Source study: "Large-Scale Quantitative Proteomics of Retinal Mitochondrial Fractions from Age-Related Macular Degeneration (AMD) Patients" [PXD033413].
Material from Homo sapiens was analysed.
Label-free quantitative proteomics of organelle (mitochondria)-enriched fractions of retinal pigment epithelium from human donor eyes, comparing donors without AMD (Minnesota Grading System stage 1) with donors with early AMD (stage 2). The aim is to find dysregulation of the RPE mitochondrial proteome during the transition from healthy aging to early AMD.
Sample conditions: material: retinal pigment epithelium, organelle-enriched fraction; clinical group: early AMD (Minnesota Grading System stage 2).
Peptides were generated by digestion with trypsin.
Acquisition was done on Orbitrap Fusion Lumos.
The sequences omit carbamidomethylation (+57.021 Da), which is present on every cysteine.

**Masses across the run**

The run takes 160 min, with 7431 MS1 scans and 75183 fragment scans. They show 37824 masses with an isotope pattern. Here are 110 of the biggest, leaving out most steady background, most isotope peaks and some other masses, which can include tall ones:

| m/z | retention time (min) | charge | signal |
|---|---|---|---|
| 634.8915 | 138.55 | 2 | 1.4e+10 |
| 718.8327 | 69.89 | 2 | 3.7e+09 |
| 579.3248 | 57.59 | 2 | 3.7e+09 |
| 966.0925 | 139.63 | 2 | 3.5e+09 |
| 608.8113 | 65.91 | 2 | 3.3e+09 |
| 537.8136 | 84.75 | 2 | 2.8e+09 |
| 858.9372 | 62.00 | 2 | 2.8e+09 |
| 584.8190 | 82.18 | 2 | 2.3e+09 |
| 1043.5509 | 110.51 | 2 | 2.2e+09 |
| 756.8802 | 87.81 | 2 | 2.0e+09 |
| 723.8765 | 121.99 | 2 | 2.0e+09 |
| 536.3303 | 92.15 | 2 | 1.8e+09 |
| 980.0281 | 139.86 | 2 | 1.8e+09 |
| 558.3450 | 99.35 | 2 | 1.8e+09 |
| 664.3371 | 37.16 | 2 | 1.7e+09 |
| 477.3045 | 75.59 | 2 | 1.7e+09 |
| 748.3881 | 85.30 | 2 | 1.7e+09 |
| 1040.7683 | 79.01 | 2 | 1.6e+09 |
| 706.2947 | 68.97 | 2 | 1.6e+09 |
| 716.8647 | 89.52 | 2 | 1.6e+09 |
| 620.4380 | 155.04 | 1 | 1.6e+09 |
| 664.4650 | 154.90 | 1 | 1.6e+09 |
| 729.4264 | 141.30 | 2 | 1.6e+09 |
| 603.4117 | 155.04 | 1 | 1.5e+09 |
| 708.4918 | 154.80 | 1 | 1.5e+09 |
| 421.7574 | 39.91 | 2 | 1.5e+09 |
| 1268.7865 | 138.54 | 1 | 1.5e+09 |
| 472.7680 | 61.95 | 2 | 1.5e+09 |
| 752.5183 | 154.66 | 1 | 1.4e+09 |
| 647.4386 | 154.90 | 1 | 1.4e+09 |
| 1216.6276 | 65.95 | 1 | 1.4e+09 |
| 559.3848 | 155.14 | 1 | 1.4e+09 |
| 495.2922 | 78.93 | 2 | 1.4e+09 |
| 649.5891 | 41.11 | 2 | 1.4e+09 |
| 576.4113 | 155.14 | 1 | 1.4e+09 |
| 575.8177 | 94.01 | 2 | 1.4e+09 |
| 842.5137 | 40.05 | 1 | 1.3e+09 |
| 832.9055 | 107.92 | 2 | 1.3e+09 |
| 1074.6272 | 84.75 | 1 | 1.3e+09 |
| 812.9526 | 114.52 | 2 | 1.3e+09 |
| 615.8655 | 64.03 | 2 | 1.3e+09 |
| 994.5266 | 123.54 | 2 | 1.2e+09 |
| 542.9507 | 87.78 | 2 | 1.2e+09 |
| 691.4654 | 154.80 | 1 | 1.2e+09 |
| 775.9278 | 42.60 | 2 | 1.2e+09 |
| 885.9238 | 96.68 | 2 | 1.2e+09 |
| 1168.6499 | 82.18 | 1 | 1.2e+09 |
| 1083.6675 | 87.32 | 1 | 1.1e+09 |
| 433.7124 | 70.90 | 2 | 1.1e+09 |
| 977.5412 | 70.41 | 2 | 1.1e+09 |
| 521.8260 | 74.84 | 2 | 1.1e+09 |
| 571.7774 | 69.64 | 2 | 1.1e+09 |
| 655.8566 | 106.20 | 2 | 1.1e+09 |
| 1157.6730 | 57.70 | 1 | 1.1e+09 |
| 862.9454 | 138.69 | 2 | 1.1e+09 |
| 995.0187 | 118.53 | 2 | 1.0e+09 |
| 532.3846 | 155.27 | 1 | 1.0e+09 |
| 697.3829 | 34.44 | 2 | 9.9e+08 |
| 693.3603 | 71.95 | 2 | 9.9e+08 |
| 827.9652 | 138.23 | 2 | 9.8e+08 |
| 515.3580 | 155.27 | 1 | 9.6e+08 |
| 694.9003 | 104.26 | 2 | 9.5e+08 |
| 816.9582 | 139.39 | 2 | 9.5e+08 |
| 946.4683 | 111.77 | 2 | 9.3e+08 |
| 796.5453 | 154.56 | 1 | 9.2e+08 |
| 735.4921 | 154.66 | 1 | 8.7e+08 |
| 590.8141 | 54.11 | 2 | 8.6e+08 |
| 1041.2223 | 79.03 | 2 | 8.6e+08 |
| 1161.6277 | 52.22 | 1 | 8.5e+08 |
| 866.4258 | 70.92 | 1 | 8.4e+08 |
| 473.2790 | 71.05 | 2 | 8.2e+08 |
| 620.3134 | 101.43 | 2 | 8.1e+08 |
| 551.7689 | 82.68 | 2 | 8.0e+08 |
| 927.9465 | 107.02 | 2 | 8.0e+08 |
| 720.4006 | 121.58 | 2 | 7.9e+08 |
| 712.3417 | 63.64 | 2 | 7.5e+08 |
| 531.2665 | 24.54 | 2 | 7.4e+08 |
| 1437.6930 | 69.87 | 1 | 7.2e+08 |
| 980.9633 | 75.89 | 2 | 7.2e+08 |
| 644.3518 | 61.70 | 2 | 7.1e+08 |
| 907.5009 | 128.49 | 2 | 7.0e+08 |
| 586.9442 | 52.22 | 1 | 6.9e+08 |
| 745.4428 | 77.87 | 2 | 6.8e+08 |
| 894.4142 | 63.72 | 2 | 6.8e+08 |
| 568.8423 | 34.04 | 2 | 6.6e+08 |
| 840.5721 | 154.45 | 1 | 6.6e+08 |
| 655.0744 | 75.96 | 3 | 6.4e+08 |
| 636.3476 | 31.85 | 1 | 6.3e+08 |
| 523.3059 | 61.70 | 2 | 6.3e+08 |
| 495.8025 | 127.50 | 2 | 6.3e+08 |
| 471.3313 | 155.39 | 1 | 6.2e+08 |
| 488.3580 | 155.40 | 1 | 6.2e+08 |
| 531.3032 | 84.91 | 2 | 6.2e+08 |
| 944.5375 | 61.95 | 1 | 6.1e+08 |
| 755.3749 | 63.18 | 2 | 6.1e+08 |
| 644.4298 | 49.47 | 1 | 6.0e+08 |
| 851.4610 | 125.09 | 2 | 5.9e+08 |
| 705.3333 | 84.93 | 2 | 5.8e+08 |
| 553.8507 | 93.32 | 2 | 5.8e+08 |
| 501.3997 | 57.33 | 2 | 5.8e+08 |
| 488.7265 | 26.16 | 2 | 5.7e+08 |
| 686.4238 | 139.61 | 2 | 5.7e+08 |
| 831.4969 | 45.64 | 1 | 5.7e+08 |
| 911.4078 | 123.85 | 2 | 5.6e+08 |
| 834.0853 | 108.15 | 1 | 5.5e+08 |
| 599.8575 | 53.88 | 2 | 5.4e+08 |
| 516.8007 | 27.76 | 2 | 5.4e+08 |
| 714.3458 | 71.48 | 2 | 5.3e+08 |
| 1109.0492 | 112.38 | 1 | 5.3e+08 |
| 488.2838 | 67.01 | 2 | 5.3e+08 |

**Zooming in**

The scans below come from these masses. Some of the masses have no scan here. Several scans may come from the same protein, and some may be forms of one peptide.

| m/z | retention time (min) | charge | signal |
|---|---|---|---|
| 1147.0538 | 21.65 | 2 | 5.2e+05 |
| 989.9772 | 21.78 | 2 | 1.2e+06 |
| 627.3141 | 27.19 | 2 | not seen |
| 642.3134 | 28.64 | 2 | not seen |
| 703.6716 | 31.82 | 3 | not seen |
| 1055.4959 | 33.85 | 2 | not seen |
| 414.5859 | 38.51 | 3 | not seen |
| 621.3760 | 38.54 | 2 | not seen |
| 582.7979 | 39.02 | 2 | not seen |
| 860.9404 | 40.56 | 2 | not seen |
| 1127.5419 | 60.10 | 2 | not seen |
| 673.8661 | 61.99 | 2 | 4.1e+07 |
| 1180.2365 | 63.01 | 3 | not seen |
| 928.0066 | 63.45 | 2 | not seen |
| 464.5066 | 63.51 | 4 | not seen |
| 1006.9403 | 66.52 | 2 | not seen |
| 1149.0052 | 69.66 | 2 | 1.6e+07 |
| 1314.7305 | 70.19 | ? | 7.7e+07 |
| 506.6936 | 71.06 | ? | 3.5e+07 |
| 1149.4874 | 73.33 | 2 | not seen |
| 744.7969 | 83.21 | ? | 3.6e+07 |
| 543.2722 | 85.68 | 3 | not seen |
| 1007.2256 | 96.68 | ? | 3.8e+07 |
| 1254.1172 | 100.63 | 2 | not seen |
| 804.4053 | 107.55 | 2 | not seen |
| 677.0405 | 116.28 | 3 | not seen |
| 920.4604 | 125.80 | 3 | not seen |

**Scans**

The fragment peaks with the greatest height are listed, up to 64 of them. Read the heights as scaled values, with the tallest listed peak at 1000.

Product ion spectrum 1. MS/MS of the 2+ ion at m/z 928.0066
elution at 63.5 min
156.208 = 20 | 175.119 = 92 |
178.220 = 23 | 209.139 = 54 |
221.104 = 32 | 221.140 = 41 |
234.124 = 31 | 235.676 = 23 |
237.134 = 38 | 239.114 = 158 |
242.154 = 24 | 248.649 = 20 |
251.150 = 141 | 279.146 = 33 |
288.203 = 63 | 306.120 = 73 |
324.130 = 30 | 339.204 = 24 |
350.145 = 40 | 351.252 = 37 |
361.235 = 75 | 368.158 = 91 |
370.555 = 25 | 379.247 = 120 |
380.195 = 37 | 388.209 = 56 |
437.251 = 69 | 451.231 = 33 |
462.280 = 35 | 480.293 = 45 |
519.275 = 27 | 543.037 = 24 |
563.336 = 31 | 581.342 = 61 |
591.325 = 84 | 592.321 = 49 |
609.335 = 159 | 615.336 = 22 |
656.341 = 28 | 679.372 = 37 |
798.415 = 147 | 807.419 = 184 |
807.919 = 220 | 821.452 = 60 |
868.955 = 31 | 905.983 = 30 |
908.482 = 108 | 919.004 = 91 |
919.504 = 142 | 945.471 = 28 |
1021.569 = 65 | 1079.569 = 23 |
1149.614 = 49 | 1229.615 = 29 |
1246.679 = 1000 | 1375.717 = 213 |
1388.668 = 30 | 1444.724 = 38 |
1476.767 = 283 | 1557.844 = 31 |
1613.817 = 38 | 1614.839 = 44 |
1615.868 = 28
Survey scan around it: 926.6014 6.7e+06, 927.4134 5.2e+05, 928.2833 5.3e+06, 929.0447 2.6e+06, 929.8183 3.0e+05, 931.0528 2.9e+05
Annotated peaks: y1 175.119, y3 437.251, y5 679.372, y7 821.452, y8 908.482, y9 1021.569, y11 1246.679, y12 1375.717, y13 1476.767, y14 1613.817, y14++ 807.419, b3 379.247, b4 480.293, b5 609.335, y11-NH3++ 615.336, y14-H2O++ 798.415, b3-H2O 361.235, b4-H2O 462.280, b5-H2O 591.325, a3 351.252, a5 581.342, p-H2O++ 919.004, internal-HT-H2O 221.104, internal-HT 239.114, internal-IH 251.150, internal-PQL 339.204, internal-HTE-H2O 350.145, internal-HTE 368.158, y14++ iso1 807.919, p-H2O++ iso1 919.504
Top candidate: KIHTEPQLSAALEYVR (confidence 0.99)
Protein: Glutamine--tRNA ligase (QARS1, P47897)

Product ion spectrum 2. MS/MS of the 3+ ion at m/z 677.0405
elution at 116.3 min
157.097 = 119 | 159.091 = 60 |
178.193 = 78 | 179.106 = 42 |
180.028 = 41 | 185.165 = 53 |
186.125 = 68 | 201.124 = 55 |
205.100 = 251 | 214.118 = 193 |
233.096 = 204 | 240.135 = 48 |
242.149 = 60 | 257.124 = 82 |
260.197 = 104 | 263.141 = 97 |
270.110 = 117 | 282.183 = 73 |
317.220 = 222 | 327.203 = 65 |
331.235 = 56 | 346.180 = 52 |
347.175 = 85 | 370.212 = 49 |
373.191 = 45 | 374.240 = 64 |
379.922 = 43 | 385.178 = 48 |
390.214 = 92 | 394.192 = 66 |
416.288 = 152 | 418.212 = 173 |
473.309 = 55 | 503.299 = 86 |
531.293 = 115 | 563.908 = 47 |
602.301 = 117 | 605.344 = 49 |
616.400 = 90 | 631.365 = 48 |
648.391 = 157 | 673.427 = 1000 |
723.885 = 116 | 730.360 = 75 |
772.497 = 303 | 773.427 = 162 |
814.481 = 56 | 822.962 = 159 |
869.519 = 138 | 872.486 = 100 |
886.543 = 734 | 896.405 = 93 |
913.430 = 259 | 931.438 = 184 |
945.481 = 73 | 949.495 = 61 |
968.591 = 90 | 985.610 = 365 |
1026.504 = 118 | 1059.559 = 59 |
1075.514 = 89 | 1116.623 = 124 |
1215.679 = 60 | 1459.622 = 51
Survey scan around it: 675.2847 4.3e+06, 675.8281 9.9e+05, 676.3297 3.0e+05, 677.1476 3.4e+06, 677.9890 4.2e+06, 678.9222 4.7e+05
Annotated peaks: y2 260.197, y3 317.220, y4 416.288, y6 616.400, y7 673.427, y8 772.497, y9 886.543, y10 985.610, b2 233.096, b3 346.180, b5 602.301, b6 730.360, b9 931.438, y9-NH3 869.519, y10-NH3 968.591, b9-H2O 913.430, b10-H2O 1026.504, a2 205.100, internal-VG 157.097, internal-VN-CO 186.125, internal-SI 201.124, internal-VN 214.118, internal-IQ 242.149, internal-QQ 257.124, internal-IVN 327.203, internal-IQQ 370.212, internal-MIQ 373.191
Top candidate: TMIQQQGGSIVNVGSIVGLK (confidence 0.99)
Protein: 3-oxoacyl-[acyl-carrier-protein] reductase (CBR4, Q8N4T8)

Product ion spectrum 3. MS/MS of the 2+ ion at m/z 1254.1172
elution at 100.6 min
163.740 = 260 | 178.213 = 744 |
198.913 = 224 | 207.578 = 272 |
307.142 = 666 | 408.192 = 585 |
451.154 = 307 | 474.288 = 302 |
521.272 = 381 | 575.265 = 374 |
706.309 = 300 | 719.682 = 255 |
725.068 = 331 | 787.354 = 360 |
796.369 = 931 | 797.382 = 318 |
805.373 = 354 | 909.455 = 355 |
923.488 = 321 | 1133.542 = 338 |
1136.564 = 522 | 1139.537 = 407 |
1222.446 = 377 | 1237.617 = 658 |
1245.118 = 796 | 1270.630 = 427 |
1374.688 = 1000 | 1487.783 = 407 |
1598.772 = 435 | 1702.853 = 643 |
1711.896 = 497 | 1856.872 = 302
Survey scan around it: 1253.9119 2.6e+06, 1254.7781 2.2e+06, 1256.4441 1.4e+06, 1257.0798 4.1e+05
Annotated peaks: y2 307.142, y3 408.192, y4 521.272, y7 796.369, y8 909.455, y10 1136.564, y11 1237.617, y12 1374.688, y13 1487.783, y15 1702.853, y20++ 1139.537, b5 575.265, b6 706.309, b7 805.373, b10 1133.542, b11 1270.630, b14 1598.772, b15 1711.896, b7-H2O 787.354, p-H2O++ 1245.118
Top candidate: TKTEDMVSQLHTNLLGSMLTCK (confidence 0.99)
Protein: 3-oxoacyl-[acyl-carrier-protein] reductase (CBR4, Q8N4T8)

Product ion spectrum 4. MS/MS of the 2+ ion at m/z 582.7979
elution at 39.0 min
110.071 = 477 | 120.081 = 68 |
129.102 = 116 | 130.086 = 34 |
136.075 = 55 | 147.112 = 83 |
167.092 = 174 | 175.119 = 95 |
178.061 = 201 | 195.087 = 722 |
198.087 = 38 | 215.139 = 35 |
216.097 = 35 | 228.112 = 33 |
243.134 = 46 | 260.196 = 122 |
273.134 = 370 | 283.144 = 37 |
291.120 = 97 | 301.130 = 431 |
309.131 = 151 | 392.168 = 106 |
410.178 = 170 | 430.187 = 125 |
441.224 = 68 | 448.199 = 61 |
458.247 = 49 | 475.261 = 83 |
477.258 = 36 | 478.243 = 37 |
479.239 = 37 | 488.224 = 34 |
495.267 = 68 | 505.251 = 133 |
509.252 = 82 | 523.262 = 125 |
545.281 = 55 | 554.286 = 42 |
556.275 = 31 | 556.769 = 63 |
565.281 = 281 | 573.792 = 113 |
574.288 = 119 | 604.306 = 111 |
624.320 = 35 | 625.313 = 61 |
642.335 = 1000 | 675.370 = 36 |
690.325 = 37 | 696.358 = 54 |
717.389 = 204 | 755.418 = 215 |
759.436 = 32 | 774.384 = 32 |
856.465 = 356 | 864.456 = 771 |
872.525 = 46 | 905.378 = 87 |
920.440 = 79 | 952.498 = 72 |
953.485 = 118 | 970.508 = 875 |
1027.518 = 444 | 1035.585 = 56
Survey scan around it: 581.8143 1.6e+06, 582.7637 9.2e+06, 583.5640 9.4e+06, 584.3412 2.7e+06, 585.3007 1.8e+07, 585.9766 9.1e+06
Annotated peaks: y1 175.119, y3 458.247, y4 545.281, y5 642.335, y6 755.418, y7 856.465, y8 970.508, y9++ 554.286, b2 195.087, b3 309.131, b4 410.178, b5 523.262, y3-NH3 441.224, y5-H2O 624.320, y5-NH3 625.313, y8-H2O 952.498, y8-NH3 953.485, b3-H2O 291.120, b4-H2O 392.168, b5-H2O 505.251, b7-NH3 690.325, a2 167.092, a5 495.267, p-H2O++ 573.792, p-NH3++ 574.288, internal-NT-H2O 198.087, internal-TL 215.139, internal-NT 216.097, Imm-H 110.071
Top candidate: GHNTLPSPWR (confidence 0.99)
Protein: Glutamine--tRNA ligase (QARS1, P47897)

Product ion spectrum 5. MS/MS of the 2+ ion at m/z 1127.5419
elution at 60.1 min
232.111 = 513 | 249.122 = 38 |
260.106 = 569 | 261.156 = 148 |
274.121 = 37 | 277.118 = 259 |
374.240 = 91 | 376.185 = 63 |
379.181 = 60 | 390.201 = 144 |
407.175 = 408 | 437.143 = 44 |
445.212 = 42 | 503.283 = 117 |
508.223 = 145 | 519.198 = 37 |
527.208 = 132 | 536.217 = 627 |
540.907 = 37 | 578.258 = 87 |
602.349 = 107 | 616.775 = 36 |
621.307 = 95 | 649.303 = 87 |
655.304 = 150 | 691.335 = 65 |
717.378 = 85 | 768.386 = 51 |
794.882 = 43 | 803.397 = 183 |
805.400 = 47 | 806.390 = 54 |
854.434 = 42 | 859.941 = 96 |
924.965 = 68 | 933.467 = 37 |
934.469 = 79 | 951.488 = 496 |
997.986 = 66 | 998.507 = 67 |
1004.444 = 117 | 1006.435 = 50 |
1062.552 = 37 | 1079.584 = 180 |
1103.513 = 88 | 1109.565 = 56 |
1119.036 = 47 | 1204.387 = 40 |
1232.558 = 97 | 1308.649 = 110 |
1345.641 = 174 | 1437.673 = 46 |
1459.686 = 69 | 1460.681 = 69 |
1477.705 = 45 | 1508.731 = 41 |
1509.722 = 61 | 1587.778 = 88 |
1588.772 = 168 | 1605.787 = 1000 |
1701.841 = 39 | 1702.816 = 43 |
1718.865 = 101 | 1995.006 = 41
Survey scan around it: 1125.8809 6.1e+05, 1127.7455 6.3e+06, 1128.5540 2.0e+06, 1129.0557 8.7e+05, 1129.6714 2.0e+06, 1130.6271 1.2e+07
Annotated peaks: y2 261.156, y3 374.240, y4 503.283, y5 602.349, y6 717.378, y7 854.434, y8 951.488, y9 1079.584, y11 1308.649, y13 1508.731, y14 1605.787, y14++ 803.397, y15 1718.865, y15++ 859.941, y17 1995.006, y17++ 997.986, b2 260.106, b3 407.175, b4 536.217, b5 649.303, y8-H2O 933.467, y8-NH3 934.469, y9-NH3 1062.552, y14-H2O 1587.778, y14-NH3 1588.772, y14-NH3++ 794.882, y15-NH3 1701.841, a2 232.111, a3 379.181, a4 508.223, a5 621.307, p-NH3++ 1119.036, internal-FE-CO 249.122, internal-FE 277.118, internal-VFE 376.185, internal-FEL 390.201, internal-PAEND 527.208, internal-PHDVE 578.258, internal-PAENDK 655.304, y13 iso1 1509.722
Top candidate: CVFELPAENDKPHDVEINK (confidence 0.99)
Protein: Vesicle-associated membrane protein-associated protein B/C (VAPB, O95292)

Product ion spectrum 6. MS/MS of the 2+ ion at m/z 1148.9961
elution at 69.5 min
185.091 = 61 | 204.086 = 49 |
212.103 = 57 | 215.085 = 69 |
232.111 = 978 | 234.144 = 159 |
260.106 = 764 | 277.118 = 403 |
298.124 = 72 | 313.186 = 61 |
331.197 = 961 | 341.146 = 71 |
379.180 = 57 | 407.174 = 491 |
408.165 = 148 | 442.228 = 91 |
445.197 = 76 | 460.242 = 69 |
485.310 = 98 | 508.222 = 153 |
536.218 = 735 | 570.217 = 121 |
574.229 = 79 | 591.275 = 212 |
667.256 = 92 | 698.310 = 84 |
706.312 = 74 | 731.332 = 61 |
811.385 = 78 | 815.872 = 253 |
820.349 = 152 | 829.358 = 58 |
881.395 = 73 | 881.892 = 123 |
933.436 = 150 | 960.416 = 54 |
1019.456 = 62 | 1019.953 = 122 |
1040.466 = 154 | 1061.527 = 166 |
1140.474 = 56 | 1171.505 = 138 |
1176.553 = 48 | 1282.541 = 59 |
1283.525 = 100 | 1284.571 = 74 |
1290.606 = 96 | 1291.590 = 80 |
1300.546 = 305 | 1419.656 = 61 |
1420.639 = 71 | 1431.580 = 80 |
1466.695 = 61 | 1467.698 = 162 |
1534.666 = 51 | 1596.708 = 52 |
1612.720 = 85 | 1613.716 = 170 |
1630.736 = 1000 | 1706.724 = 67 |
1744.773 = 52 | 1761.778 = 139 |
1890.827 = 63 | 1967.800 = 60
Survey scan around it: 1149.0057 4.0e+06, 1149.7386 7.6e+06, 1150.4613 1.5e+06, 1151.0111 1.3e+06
Annotated peaks: y2 234.144, y3 331.197, y4 460.242, y5 591.275, y6 706.312, y7 820.349, y8 933.436, y9 1061.527, y10 1176.553, y11 1290.606, y12 1419.656, y14 1630.736, y14++ 815.872, y15 1761.778, y15++ 881.395, y16 1890.827, y17++ 1019.456, b2 260.106, b3 407.174, b4 536.218, b5 667.256, b14 1706.724, y3-H2O 313.186, y4-H2O 442.228, y14-H2O 1612.720, y14-NH3 1613.716, y15-NH3 1744.773, a2 232.111, a3 379.180, a4 508.222, p-NH3++ 1140.474, internal-PS 185.091, internal-PN 212.103, internal-FE 277.118, internal-PNE 341.146, internal-PNEND 570.217, internal-PNENDK 698.310, y15++ iso1 881.892, y17++ iso1 1019.953
Top candidate: CVFEMPNENDKLNDMEPSK (confidence 0.99)
Protein: Vesicle-associated membrane protein-associated protein A (VAPA, Q9P0L0)

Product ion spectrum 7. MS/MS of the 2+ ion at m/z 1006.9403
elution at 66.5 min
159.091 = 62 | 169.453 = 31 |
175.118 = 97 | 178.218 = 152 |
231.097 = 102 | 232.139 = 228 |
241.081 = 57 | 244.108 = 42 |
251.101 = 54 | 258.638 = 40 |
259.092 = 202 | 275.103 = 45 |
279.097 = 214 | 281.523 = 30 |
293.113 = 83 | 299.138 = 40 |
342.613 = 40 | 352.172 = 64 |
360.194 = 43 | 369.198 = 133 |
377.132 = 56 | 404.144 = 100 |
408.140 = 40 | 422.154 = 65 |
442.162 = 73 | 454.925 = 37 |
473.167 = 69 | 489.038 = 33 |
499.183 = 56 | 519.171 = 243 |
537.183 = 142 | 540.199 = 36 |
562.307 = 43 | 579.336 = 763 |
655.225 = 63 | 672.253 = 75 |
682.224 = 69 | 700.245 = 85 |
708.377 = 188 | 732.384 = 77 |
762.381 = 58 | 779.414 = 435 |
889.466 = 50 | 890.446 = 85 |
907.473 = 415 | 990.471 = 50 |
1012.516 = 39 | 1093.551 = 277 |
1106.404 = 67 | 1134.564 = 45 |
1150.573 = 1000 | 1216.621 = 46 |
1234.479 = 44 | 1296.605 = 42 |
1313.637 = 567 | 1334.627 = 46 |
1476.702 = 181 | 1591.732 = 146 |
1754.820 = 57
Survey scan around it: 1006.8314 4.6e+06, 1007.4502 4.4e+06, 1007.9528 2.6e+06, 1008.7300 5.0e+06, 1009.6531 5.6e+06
Annotated peaks: y1 175.118, y2 232.139, y3 369.198, y5 579.336, y6 708.377, y7 779.414, y8 907.473, y9 1093.551, y10 1150.573, y11 1313.637, y12 1476.702, y13 1591.732, b2 259.092, b3 422.154, b4 537.183, b5 700.245, b8 1106.404, b9 1234.479, y3-NH3 352.172, y5-NH3 562.307, y7-NH3 762.381, y8-H2O 889.466, y8-NH3 890.446, y11-NH3 1296.605, b2-H2O 241.081, b3-H2O 404.144, b4-H2O 519.171, a2 231.097, a5 672.253, internal-GW 244.108, internal-YD-CO 251.101, internal-EY-H2O 275.103, internal-YD 279.097, internal-EY 293.113, internal-EYD 408.140, internal-YDY 442.162, internal-DYYG 499.183, Imm-W 159.091
Top candidate: EEYDYYGWQAEPLHGR (confidence 0.99)
Protein: Secreted frizzled-related protein 5 (SFRP5, Q5T4F7)

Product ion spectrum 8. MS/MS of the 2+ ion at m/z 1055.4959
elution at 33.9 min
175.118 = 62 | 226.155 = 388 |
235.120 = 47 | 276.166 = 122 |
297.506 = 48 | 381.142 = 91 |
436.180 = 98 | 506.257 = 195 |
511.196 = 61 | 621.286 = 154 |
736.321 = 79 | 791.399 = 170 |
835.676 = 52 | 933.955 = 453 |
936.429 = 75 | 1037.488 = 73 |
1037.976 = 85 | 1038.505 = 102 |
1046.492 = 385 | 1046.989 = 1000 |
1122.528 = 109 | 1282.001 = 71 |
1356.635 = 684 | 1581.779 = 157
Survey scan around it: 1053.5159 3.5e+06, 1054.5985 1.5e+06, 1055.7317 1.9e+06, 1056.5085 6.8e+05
Annotated peaks: y1 175.118, y2 276.166, y4 506.257, y5 621.286, y6 736.321, y8 936.429, y10 1122.528, y12 1356.635, y14 1581.779, y14++ 791.399, y17++ 933.955, b4-NH3 381.142, b5-H2O 511.196, p-H2O++ 1046.492, p-NH3++ 1046.989, internal-PK 226.155, internal-PH 235.120
Top candidate: QDGPMPKPHSVSLN[Deamidated]DTETR (confidence 0.99)
Protein: Vesicle-associated membrane protein-associated protein A (VAPA, Q9P0L0)

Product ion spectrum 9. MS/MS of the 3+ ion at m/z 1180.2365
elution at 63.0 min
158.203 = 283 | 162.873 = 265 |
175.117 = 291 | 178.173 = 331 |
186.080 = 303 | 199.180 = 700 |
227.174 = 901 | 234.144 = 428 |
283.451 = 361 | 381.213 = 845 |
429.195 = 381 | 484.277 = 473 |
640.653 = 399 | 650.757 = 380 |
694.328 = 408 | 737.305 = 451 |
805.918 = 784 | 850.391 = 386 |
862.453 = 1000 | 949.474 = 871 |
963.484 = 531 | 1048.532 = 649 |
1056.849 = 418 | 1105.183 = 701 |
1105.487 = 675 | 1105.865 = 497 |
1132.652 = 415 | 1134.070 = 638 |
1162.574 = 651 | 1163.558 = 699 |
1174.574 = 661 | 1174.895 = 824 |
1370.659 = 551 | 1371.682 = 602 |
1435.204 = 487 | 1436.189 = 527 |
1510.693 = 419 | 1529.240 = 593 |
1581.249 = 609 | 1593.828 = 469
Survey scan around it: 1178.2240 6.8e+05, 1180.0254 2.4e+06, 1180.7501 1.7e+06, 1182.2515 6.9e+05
Annotated peaks: y2 234.144, y3 381.213, y9 963.484, y14++ 805.918, y15++ 862.453, y20++ 1134.070, y24++ 1370.659, y25++ 1435.204, b2 227.174, b4 484.277, y14-NH3 1593.828, a2 199.180, p-NH3+++ 1174.574, internal-IEEG 429.195
Top candidate: LLEQWEKDDDIEEGDLPEHKRPSAP[Oxidation]VDFSK (confidence 0.15) or LLEQWEKDDDIEEGDLPEHKRP[Oxidation]SAPVDFSK (confidence 0.15) or other (confidence 0.70)
Protein: LRP chaperone MESD (MESD, Q14696), if the peptide is right

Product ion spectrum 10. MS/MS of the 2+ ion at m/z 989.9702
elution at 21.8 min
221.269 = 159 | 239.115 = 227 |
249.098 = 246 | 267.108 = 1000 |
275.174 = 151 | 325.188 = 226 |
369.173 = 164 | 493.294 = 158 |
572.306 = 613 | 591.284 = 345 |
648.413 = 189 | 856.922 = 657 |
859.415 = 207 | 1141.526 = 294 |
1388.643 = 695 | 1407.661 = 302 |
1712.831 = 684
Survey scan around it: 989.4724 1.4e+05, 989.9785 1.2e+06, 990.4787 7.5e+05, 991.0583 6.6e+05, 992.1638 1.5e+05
Annotated peaks: y3 275.174, y6 572.306, y9 859.415, y14 1388.643, y17 1712.831, y17++ 856.922, b2 267.108, b5 591.284, b13 1407.661, b2-H2O 249.098, a2 239.115, internal-PVQ 325.188
Top candidate: HEPVQPSAHHSAEPAEAGK (confidence 0.90)
Protein: Methyl-CpG-binding protein 2 (MECP2, P51608)

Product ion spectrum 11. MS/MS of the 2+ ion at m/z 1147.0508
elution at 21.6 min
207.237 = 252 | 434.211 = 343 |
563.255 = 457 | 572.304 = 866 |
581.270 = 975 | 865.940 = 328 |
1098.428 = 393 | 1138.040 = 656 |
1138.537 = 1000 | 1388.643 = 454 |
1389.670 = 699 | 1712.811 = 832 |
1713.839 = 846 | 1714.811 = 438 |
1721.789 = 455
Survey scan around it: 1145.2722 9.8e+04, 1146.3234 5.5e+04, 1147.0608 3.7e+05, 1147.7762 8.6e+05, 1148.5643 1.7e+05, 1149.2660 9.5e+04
Compared with scan 10, this peptide measures about 314.16 Da heavier. Recurring here: scan 10's y6, y14 and y17. Shifted by that mass: that scan's b2 to 581.270 (b5 here), b13 to 1721.789 (b16 here).
Annotated peaks: y6 572.304, y14 1388.643, y17 1712.811, b5 581.270, b16 1721.789, b4-H2O 434.211, b5-H2O 563.255, p-H2O++ 1138.040, p-NH3++ 1138.537
Top candidate: EGKHEPVQPSAHHSAEPAEAGK (confidence 0.60) or other (confidence 0.40)
Protein: Methyl-CpG-binding protein 2 (MECP2, P51608), if the peptide is right

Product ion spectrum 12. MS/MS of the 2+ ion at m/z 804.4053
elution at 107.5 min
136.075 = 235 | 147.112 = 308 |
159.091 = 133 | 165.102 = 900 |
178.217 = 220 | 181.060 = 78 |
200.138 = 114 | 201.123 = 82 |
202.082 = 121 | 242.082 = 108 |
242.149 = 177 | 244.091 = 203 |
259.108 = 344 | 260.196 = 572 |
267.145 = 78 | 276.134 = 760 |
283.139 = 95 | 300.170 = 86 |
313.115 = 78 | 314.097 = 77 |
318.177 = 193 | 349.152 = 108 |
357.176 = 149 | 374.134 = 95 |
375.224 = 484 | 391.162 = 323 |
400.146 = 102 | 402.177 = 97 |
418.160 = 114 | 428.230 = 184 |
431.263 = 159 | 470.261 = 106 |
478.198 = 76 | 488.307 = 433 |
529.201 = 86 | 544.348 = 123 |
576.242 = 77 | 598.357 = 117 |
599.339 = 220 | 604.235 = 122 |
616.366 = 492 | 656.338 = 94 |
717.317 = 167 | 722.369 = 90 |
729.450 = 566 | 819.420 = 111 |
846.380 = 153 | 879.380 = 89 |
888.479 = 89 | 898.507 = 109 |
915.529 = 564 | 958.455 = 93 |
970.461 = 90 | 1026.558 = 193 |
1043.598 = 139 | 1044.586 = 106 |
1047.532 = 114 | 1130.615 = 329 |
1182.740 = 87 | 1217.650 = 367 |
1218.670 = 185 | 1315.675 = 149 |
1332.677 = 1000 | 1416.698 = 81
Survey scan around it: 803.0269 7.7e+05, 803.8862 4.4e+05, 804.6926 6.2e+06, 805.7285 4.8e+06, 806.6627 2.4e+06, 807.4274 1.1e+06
Annotated peaks: y1 147.112, y2 260.196, y3 375.224, y4 488.307, y5 616.366, y6 729.450, y7 915.529, y9 1130.615, y10 1217.650, y11 1332.677, b2 276.134, b3 391.162, b4 478.198, y5-H2O 598.357, y5-NH3 599.339, y7-NH3 898.507, y8-NH3 1026.558, b2-NH3 259.108, b3-NH3 374.134, internal-LQ 242.149, internal-QD 244.091, internal-WL 300.170, internal-QID 357.176, internal-SQW 402.177, internal-QDSS 418.160, internal-QWL 428.230, internal-LQID 470.261, Imm-W 159.091
Top candidate: FQDSSQWLQIDLK (confidence 0.99)
Protein: Retinoschisin (RS1, O15537)

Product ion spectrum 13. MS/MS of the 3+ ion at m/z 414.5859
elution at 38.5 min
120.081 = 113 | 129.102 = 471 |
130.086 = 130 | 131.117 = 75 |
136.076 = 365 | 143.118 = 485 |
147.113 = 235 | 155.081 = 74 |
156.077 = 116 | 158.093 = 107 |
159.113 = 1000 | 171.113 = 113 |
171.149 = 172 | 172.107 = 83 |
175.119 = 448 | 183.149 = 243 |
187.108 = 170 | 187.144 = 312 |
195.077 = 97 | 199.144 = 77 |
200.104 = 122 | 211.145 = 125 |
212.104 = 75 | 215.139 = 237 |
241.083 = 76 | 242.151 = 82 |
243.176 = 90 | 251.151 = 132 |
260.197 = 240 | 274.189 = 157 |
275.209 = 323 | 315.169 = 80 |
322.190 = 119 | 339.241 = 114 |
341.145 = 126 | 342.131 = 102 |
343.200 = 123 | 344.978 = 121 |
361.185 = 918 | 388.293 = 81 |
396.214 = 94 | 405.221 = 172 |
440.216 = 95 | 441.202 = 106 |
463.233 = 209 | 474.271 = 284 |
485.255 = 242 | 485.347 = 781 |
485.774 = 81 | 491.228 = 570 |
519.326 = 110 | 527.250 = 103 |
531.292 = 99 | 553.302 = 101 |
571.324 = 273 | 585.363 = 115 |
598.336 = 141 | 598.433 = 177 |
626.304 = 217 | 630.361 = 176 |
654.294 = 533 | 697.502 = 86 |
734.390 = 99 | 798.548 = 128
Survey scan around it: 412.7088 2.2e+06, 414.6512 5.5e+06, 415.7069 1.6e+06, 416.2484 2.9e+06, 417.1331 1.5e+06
Annotated peaks: y1 147.113, y2 275.209, y3 388.293, y4 485.347, y4++ 243.176, y5 598.433, y6 697.502, y7 798.548, b2 187.108, b3 315.169, y1-H2O 129.102, y1-NH3 130.086, y9-H2O++ 519.326, b5-H2O 527.250, b6-H2O 626.304, a2 159.113, internal-PIK 339.241
Top candidate: SVQETVLPIKK (confidence 0.99)
Protein: Methyl-CpG-binding protein 2 (MECP2, P51608)

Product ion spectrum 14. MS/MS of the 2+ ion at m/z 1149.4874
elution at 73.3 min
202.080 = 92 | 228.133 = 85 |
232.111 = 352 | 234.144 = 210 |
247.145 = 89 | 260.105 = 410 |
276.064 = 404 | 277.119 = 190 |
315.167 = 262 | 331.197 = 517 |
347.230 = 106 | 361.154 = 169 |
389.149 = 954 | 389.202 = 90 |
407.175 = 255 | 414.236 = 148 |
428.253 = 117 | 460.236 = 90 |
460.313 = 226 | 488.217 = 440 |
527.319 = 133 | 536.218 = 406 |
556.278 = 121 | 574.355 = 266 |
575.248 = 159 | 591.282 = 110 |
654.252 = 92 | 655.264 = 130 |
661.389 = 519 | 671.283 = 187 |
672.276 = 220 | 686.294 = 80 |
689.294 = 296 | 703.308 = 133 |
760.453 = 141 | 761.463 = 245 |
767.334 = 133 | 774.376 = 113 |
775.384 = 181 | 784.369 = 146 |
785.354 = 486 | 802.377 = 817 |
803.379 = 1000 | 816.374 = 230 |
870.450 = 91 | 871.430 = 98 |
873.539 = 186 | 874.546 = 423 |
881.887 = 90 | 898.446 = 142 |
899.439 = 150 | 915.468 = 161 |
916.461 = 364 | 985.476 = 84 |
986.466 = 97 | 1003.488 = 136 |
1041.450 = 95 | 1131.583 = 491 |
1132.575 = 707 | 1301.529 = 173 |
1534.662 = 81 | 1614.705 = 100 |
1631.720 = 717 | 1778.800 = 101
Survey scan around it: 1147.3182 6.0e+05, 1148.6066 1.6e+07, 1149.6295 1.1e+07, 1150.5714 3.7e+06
Annotated peaks: y2 234.144, y3 331.197, y4 460.236, y5 591.282, y13 1534.662, y14 1631.720, y14++ 816.374, y15++ 881.887, b2 260.105, b3 407.175, b4 536.218, y14-NH3 1614.705, a2 232.111
Top candidate: CVFEMPNENDKLN[Deamidated]DMEPSK (confidence 0.35) or CVFEMPNEN[Deamidated]DKLNDMEPSK (confidence 0.30) or CVFEMPN[Deamidated]ENDKLNDMEPSK (confidence 0.25)
Protein: Vesicle-associated membrane protein-associated protein A (VAPA, Q9P0L0)

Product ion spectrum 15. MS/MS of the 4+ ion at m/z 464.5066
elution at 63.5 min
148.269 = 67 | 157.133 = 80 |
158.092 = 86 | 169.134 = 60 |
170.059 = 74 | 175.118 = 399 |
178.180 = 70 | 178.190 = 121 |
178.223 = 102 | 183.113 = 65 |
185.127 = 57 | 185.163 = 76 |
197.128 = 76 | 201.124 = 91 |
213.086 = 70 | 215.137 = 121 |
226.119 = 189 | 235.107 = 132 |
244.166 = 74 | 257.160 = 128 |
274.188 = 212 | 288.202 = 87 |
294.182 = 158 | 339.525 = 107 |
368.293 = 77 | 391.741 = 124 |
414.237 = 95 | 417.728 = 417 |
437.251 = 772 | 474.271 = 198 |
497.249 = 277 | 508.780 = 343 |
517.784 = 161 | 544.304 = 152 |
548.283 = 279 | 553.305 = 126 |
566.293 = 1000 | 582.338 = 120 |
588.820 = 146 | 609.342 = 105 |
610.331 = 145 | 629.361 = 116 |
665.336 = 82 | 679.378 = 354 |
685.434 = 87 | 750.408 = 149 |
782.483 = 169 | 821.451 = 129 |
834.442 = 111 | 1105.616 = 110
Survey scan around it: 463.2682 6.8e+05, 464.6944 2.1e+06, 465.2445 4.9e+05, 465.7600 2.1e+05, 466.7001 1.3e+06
Same neutral mass as scan 1, at another charge and at about the same time. Shared peaks include that scan's b5, y1, y3, y5 and y7.
Annotated peaks: y1 175.118, y2 274.188, y3 437.251, y4 566.293, y5 679.378, y6 750.408, y7 821.451, b5 609.342, b7 834.442, b7++ 417.728, b8++ 474.271, b9++ 517.784, b10 1105.616, b10++ 553.305, b11++ 588.820, y1-NH3 158.092, y2-NH3 257.160, y4-H2O 548.283, b9-H2O++ 508.780, b10-H2O++ 544.304, internal-AL-CO 157.133, internal-LS-H2O 183.113, internal-AL 185.127, internal-LS 201.124, internal-PQ 226.119
Top candidate: KIHTEPQLSAALEYVR (confidence 0.99)
Protein: Glutamine--tRNA ligase (QARS1, P47897)

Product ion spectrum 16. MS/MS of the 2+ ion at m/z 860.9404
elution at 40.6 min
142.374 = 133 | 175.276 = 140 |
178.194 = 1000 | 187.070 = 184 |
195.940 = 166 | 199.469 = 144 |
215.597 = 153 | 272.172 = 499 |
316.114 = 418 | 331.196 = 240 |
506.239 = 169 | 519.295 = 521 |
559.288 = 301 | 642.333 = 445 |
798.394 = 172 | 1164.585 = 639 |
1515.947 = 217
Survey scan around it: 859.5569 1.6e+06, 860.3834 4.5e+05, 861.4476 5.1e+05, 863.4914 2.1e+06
Annotated peaks: y5 642.333, y10 1164.585, b2 187.070, b3 316.114
Top candidate: GEELKGHNTLPSPWR (confidence 0.90)
Protein: Glutamine--tRNA ligase (QARS1, P47897)

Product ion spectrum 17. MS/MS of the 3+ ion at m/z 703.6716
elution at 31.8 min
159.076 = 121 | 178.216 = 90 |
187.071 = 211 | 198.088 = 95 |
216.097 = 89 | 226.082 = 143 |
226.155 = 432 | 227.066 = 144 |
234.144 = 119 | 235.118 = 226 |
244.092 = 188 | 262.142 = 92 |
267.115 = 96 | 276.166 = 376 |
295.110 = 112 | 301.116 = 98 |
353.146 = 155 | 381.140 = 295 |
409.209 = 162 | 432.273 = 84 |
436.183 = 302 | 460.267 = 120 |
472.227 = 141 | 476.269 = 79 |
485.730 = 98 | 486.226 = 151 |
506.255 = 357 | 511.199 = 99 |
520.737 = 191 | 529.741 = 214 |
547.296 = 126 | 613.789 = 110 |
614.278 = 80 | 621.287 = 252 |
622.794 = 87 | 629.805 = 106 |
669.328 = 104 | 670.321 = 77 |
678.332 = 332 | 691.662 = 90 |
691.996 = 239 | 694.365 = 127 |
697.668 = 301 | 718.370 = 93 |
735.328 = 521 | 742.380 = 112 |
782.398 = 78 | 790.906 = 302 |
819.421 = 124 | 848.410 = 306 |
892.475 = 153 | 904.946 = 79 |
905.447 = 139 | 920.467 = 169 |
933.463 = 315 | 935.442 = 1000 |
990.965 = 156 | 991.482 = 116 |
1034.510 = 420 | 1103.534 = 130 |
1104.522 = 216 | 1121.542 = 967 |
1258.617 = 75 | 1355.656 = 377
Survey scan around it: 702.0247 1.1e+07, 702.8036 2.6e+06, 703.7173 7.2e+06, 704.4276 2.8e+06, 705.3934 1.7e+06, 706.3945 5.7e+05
Compared with scan 8, this peptide measures about 0.98 Da lighter. Recurring here: that scan's y2, y4 and y5. Shifted by that mass, divided by the ion's charge: scan 8's y6 to 735.328, y8 to 935.442, y10 to 1121.542, y12 to 1355.656, y14++ to 790.906.
Annotated peaks: y2 276.166, y4 506.255, y5 621.287, y6 735.328, y7 848.410, y8 935.442, y9 1034.510, y10 1121.542, y11++ 629.805, y12 1355.656, y12++ 678.332, y13++ 742.380, y14++ 790.906, y16++ 904.946, y17++ 933.463, b2 244.092, b3 301.116, y10-H2O 1103.534, y10-NH3 1104.522, y12-H2O++ 669.328, y14-NH3++ 782.398, b2-H2O 226.082, b2-NH3 227.066, b4-NH3 381.140, b5-H2O 511.199, b9-H2O++ 485.730, b9-NH3++ 486.226, b10-NH3++ 529.741, b12-NH3++ 622.794, a2 216.097, p-H2O+++ 697.668, internal-PK 226.155, internal-PH 235.118, internal-PKPH 460.267, internal-PKPHS 547.296, y16++ iso1 905.447
Top candidate: QDGPMPKPHSVSLNDTETR (confidence 0.99)
Protein: Vesicle-associated membrane protein-associated protein A (VAPA, Q9P0L0)
Likely also present: DAVSNTTNQLESK [z=2] - b2 187.071, y2 234.144, y4 476.269, y6 718.370, y7 819.421, y8 920.467

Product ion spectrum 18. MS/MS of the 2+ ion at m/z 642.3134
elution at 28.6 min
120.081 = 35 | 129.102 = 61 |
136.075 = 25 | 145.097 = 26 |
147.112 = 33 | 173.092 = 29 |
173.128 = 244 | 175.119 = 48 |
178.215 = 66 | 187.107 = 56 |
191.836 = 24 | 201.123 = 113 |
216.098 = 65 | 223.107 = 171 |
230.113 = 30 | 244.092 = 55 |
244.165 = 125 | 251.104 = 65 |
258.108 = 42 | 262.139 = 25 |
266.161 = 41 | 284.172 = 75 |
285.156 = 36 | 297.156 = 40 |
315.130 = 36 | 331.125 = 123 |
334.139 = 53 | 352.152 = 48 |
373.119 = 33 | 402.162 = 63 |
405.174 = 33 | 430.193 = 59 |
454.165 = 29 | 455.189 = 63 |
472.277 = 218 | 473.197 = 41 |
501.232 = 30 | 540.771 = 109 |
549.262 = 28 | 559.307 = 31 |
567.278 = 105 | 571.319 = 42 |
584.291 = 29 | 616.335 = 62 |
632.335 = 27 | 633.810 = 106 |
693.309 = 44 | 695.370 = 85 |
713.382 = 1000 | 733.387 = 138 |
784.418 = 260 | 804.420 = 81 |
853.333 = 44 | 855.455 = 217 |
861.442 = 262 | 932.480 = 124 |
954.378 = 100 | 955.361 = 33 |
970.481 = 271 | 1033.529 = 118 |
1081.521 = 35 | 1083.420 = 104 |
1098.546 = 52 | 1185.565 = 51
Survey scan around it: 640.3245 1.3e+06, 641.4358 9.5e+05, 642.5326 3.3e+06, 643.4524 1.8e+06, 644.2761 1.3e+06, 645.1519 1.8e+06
Annotated peaks: y1 175.119, y5 632.335, y6 733.387, y7 804.420, y8 861.442, y9 932.480, y10 1033.529, b2 251.104, b3 352.152, b3-H2O 334.139, b4-H2O 405.174, a2 223.107, p-NH3++ 633.810, internal-TAG 230.113, Imm-Y 136.075
Top candidate: SYTAGATSLQER (confidence 0.99)
Protein: Major facilitator superfamily domain-containing protein 8 (MFSD8, Q8NHS3)
Likely also present: VSQDAAPGSPLDK [z=2] - y1 147.112, b2 187.107, y2 262.139, b4 430.193, y4 472.277, b5 501.232, y5 559.307, y6 616.335, y7 713.382, y8 784.418, y9 855.455, y10 970.481, y11 1098.546

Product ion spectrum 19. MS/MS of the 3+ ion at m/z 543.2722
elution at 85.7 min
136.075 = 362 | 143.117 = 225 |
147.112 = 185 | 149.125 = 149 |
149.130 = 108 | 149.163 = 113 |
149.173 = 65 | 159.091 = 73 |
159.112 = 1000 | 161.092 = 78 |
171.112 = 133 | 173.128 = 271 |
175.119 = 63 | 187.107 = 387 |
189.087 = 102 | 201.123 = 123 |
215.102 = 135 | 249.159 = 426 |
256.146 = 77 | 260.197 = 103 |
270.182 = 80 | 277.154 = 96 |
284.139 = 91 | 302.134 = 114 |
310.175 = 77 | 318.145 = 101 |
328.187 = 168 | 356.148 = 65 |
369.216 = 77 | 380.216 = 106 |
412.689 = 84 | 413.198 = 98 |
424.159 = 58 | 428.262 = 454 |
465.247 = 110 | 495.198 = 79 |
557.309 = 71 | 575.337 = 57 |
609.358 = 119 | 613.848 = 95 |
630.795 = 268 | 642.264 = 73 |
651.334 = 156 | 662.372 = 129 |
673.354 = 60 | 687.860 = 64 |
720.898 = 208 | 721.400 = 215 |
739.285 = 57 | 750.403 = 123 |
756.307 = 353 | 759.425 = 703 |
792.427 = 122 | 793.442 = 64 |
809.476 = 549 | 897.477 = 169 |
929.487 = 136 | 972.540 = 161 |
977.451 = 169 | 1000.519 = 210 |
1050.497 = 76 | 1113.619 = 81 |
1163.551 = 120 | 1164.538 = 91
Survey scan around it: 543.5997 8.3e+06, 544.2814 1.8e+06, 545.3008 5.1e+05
Annotated peaks: y1 147.112, y2 260.197, y5 575.337, y6 662.372, y7 759.425, y7++ 380.216, b4 424.159, b5 495.198, b6 642.264, b7 756.307, y12-H2O++ 651.334, b7-NH3 739.285
Top candidate: GNHDAFNIPSLDSIK (confidence 0.99)
Protein: Transmembrane protein 62 (TMEM62, Q0P6H9)

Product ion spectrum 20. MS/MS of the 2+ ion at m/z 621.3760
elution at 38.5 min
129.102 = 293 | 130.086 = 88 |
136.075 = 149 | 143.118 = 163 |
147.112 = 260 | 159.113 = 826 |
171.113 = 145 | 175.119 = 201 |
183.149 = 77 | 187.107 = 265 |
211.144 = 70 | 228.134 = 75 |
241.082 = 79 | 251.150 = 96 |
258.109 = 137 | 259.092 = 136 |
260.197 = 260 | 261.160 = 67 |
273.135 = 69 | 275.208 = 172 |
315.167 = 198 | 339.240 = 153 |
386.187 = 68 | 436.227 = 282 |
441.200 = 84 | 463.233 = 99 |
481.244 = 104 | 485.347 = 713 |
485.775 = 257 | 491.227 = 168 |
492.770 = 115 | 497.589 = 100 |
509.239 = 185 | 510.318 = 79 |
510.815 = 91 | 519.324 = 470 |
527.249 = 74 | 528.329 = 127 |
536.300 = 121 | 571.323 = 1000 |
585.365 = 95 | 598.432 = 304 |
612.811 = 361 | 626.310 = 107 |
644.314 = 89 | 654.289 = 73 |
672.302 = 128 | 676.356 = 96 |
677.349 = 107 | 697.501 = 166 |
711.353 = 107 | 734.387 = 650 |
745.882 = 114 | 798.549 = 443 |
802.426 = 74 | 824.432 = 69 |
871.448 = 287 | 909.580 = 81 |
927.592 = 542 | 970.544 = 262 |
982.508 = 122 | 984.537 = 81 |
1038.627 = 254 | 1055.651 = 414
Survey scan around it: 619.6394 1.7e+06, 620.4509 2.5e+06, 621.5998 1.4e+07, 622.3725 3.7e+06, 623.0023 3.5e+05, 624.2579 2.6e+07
The same neutral mass as scan 13, in a different charge state and at about the same time. Shared peaks include scan 13's b2, b3, y1, y2, y4, y5, y6 and y7.
Annotated peaks: y1 147.112, y2 275.208, y4 485.347, y5 598.432, y6 697.501, y7 798.549, y8 927.592, y9 1055.651, y9++ 528.329, b2 187.107, b3 315.167, y1-H2O 129.102, y1-NH3 130.086, y8-H2O 909.580, y9-NH3 1038.627, y9-H2O++ 519.324, b5-H2O 527.249, b6-H2O 626.310, a2 159.113, internal-LP-CO 183.149, internal-LP 211.144, internal-VQ 228.134, internal-QE 258.109, internal-PIK 339.240
Top candidate: SVQETVLPIKK (confidence 0.99)
Protein: Methyl-CpG-binding protein 2 (MECP2, P51608)

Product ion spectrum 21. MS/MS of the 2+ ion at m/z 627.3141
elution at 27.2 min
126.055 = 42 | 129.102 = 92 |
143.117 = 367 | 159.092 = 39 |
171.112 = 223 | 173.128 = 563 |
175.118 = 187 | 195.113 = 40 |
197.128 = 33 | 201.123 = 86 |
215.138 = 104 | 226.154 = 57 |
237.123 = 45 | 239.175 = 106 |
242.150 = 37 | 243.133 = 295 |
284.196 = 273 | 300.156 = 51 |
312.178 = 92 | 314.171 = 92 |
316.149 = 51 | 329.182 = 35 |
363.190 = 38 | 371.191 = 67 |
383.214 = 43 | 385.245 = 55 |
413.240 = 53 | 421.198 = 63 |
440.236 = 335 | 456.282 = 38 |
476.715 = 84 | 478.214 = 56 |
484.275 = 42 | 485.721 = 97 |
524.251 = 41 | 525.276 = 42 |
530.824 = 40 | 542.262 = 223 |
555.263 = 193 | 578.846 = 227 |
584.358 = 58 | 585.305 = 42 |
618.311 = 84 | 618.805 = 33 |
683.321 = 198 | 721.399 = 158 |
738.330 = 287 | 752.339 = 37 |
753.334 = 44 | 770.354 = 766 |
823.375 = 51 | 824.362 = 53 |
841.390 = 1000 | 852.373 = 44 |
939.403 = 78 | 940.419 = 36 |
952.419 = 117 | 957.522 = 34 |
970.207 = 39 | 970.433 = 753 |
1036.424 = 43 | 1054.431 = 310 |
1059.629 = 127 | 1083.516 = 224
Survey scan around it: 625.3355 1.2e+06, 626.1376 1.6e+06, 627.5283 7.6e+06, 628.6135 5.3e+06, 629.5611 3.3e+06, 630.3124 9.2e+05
Annotated peaks: y1 175.118, y2 312.178, y3 383.214, y4 440.236, y5 555.263, y6 683.321, y7 770.354, y8 841.390, y8++ 421.198, y9 970.433, y9++ 485.721, y10 1083.516, y10++ 542.262, b2 171.112, b3 284.196, b4 413.240, b5 484.275, y7-H2O 752.339, y7-NH3 753.334, y8-H2O 823.375, y8-NH3 824.362, y9-H2O 952.419, y9-H2O++ 476.715, a2 143.117, a4 385.245, a5 456.282, p-H2O++ 618.311, p-NH3++ 618.805, internal-LE-CO 215.138, internal-LE 243.133, internal-LEA 314.171
Top candidate: GLLEASQDGAHR (confidence 0.99)
Protein: Protein-cysteine N-palmitoyltransferase HHAT-like protein (HHATL, Q9HCP6)

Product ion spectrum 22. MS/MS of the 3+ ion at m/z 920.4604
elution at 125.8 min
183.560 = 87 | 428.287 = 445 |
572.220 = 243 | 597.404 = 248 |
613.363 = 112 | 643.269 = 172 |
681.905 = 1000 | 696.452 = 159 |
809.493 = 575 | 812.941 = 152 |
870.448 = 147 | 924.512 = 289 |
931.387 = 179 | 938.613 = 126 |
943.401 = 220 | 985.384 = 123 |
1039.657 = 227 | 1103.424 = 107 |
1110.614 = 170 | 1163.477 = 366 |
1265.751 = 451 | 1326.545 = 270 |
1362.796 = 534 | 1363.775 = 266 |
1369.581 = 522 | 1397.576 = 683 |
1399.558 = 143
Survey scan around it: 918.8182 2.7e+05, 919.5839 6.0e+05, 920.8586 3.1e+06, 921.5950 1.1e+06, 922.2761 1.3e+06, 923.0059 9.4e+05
Annotated peaks: y5 597.404, y8 938.613, y9 1039.657, y11 1265.751, y12 1362.796, y12++ 681.905, b8 943.401, b10 1163.477, b11 1326.545, b12 1397.576, a12 1369.581
Top candidate: RGELPCDDYGYAPPETEIVPLVLR (confidence 0.90)
Protein: Sterol regulatory element-binding protein cleavage-activating protein (SCAP, Q12770)

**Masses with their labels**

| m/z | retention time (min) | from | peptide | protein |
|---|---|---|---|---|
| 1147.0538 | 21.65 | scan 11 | EGKHEPVQPSAHHSAEPAEAGK (uncertain) | MECP2, if the peptide is right |
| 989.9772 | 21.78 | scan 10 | HEPVQPSAHHSAEPAEAGK | MECP2 |
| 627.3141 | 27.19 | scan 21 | GLLEASQDGAHR | HHATL |
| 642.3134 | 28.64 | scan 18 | SYTAGATSLQER | MFSD8 |
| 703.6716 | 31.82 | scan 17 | QDGPMPKPHSVSLNDTETR | VAPA |
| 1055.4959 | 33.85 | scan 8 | QDGPMPKPHSVSLN[Deamidated]DTETR | VAPA |
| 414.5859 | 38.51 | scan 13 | SVQETVLPIKK | MECP2 |
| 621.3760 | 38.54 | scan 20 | SVQETVLPIKK | MECP2 |
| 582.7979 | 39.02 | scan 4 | GHNTLPSPWR | QARS1 |
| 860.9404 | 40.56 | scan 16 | GEELKGHNTLPSPWR | QARS1 |
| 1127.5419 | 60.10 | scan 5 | CVFELPAENDKPHDVEINK | VAPB |
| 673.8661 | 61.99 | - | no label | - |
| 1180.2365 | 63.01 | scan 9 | LLEQWEKDDDIEEGDLPEHKRPSAP[Oxidation]VDFSK (only a guess) | MESD, if the peptide is right |
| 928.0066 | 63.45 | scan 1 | KIHTEPQLSAALEYVR | QARS1 |
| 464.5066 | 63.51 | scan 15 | KIHTEPQLSAALEYVR | QARS1 |
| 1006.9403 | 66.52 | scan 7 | EEYDYYGWQAEPLHGR | SFRP5 |
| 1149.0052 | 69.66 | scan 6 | CVFEMPNENDKLNDMEPSK | VAPA |
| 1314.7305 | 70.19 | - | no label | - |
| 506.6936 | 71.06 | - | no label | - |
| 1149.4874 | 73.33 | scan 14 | CVFEMPNENDKLN[Deamidated]DMEPSK (site uncertain) | VAPA |
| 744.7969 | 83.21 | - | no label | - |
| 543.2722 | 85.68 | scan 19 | GNHDAFNIPSLDSIK | TMEM62 |
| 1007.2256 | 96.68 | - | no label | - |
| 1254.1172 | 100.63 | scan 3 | TKTEDMVSQLHTNLLGSMLTCK | CBR4 |
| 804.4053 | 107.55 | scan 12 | FQDSSQWLQIDLK | RS1 |
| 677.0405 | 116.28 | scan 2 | TMIQQQGGSIVNVGSIVGLK | CBR4 |
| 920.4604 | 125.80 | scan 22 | RGELPCDDYGYAPPETEIVPLVLR | SCAP |

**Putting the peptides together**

- Scans 1, 4, 15 and 16: 3 peptides of Glutamine--tRNA ligase (QARS1, P47897). These scans cover residues 80-95 and 362-376 of its 775 residues.
- Scans 2 and 3: 2 peptides of 3-oxoacyl-[acyl-carrier-protein] reductase (CBR4, Q8N4T8). These scans cover residues 95-116 and 121-140 of its 237 residues.
- Scans 6, 8, 14 and 17: 2 peptides of Vesicle-associated membrane protein-associated protein A (VAPA, Q9P0L0). These scans cover residues 128-146 and 155-173 of its 249 residues.
- Scans 10, 13 and 20: 2 peptides of Methyl-CpG-binding protein 2 (MECP2, P51608). These scans cover residues 43-61 and 295-305 of its 486 residues. Scan 11 may belong here too.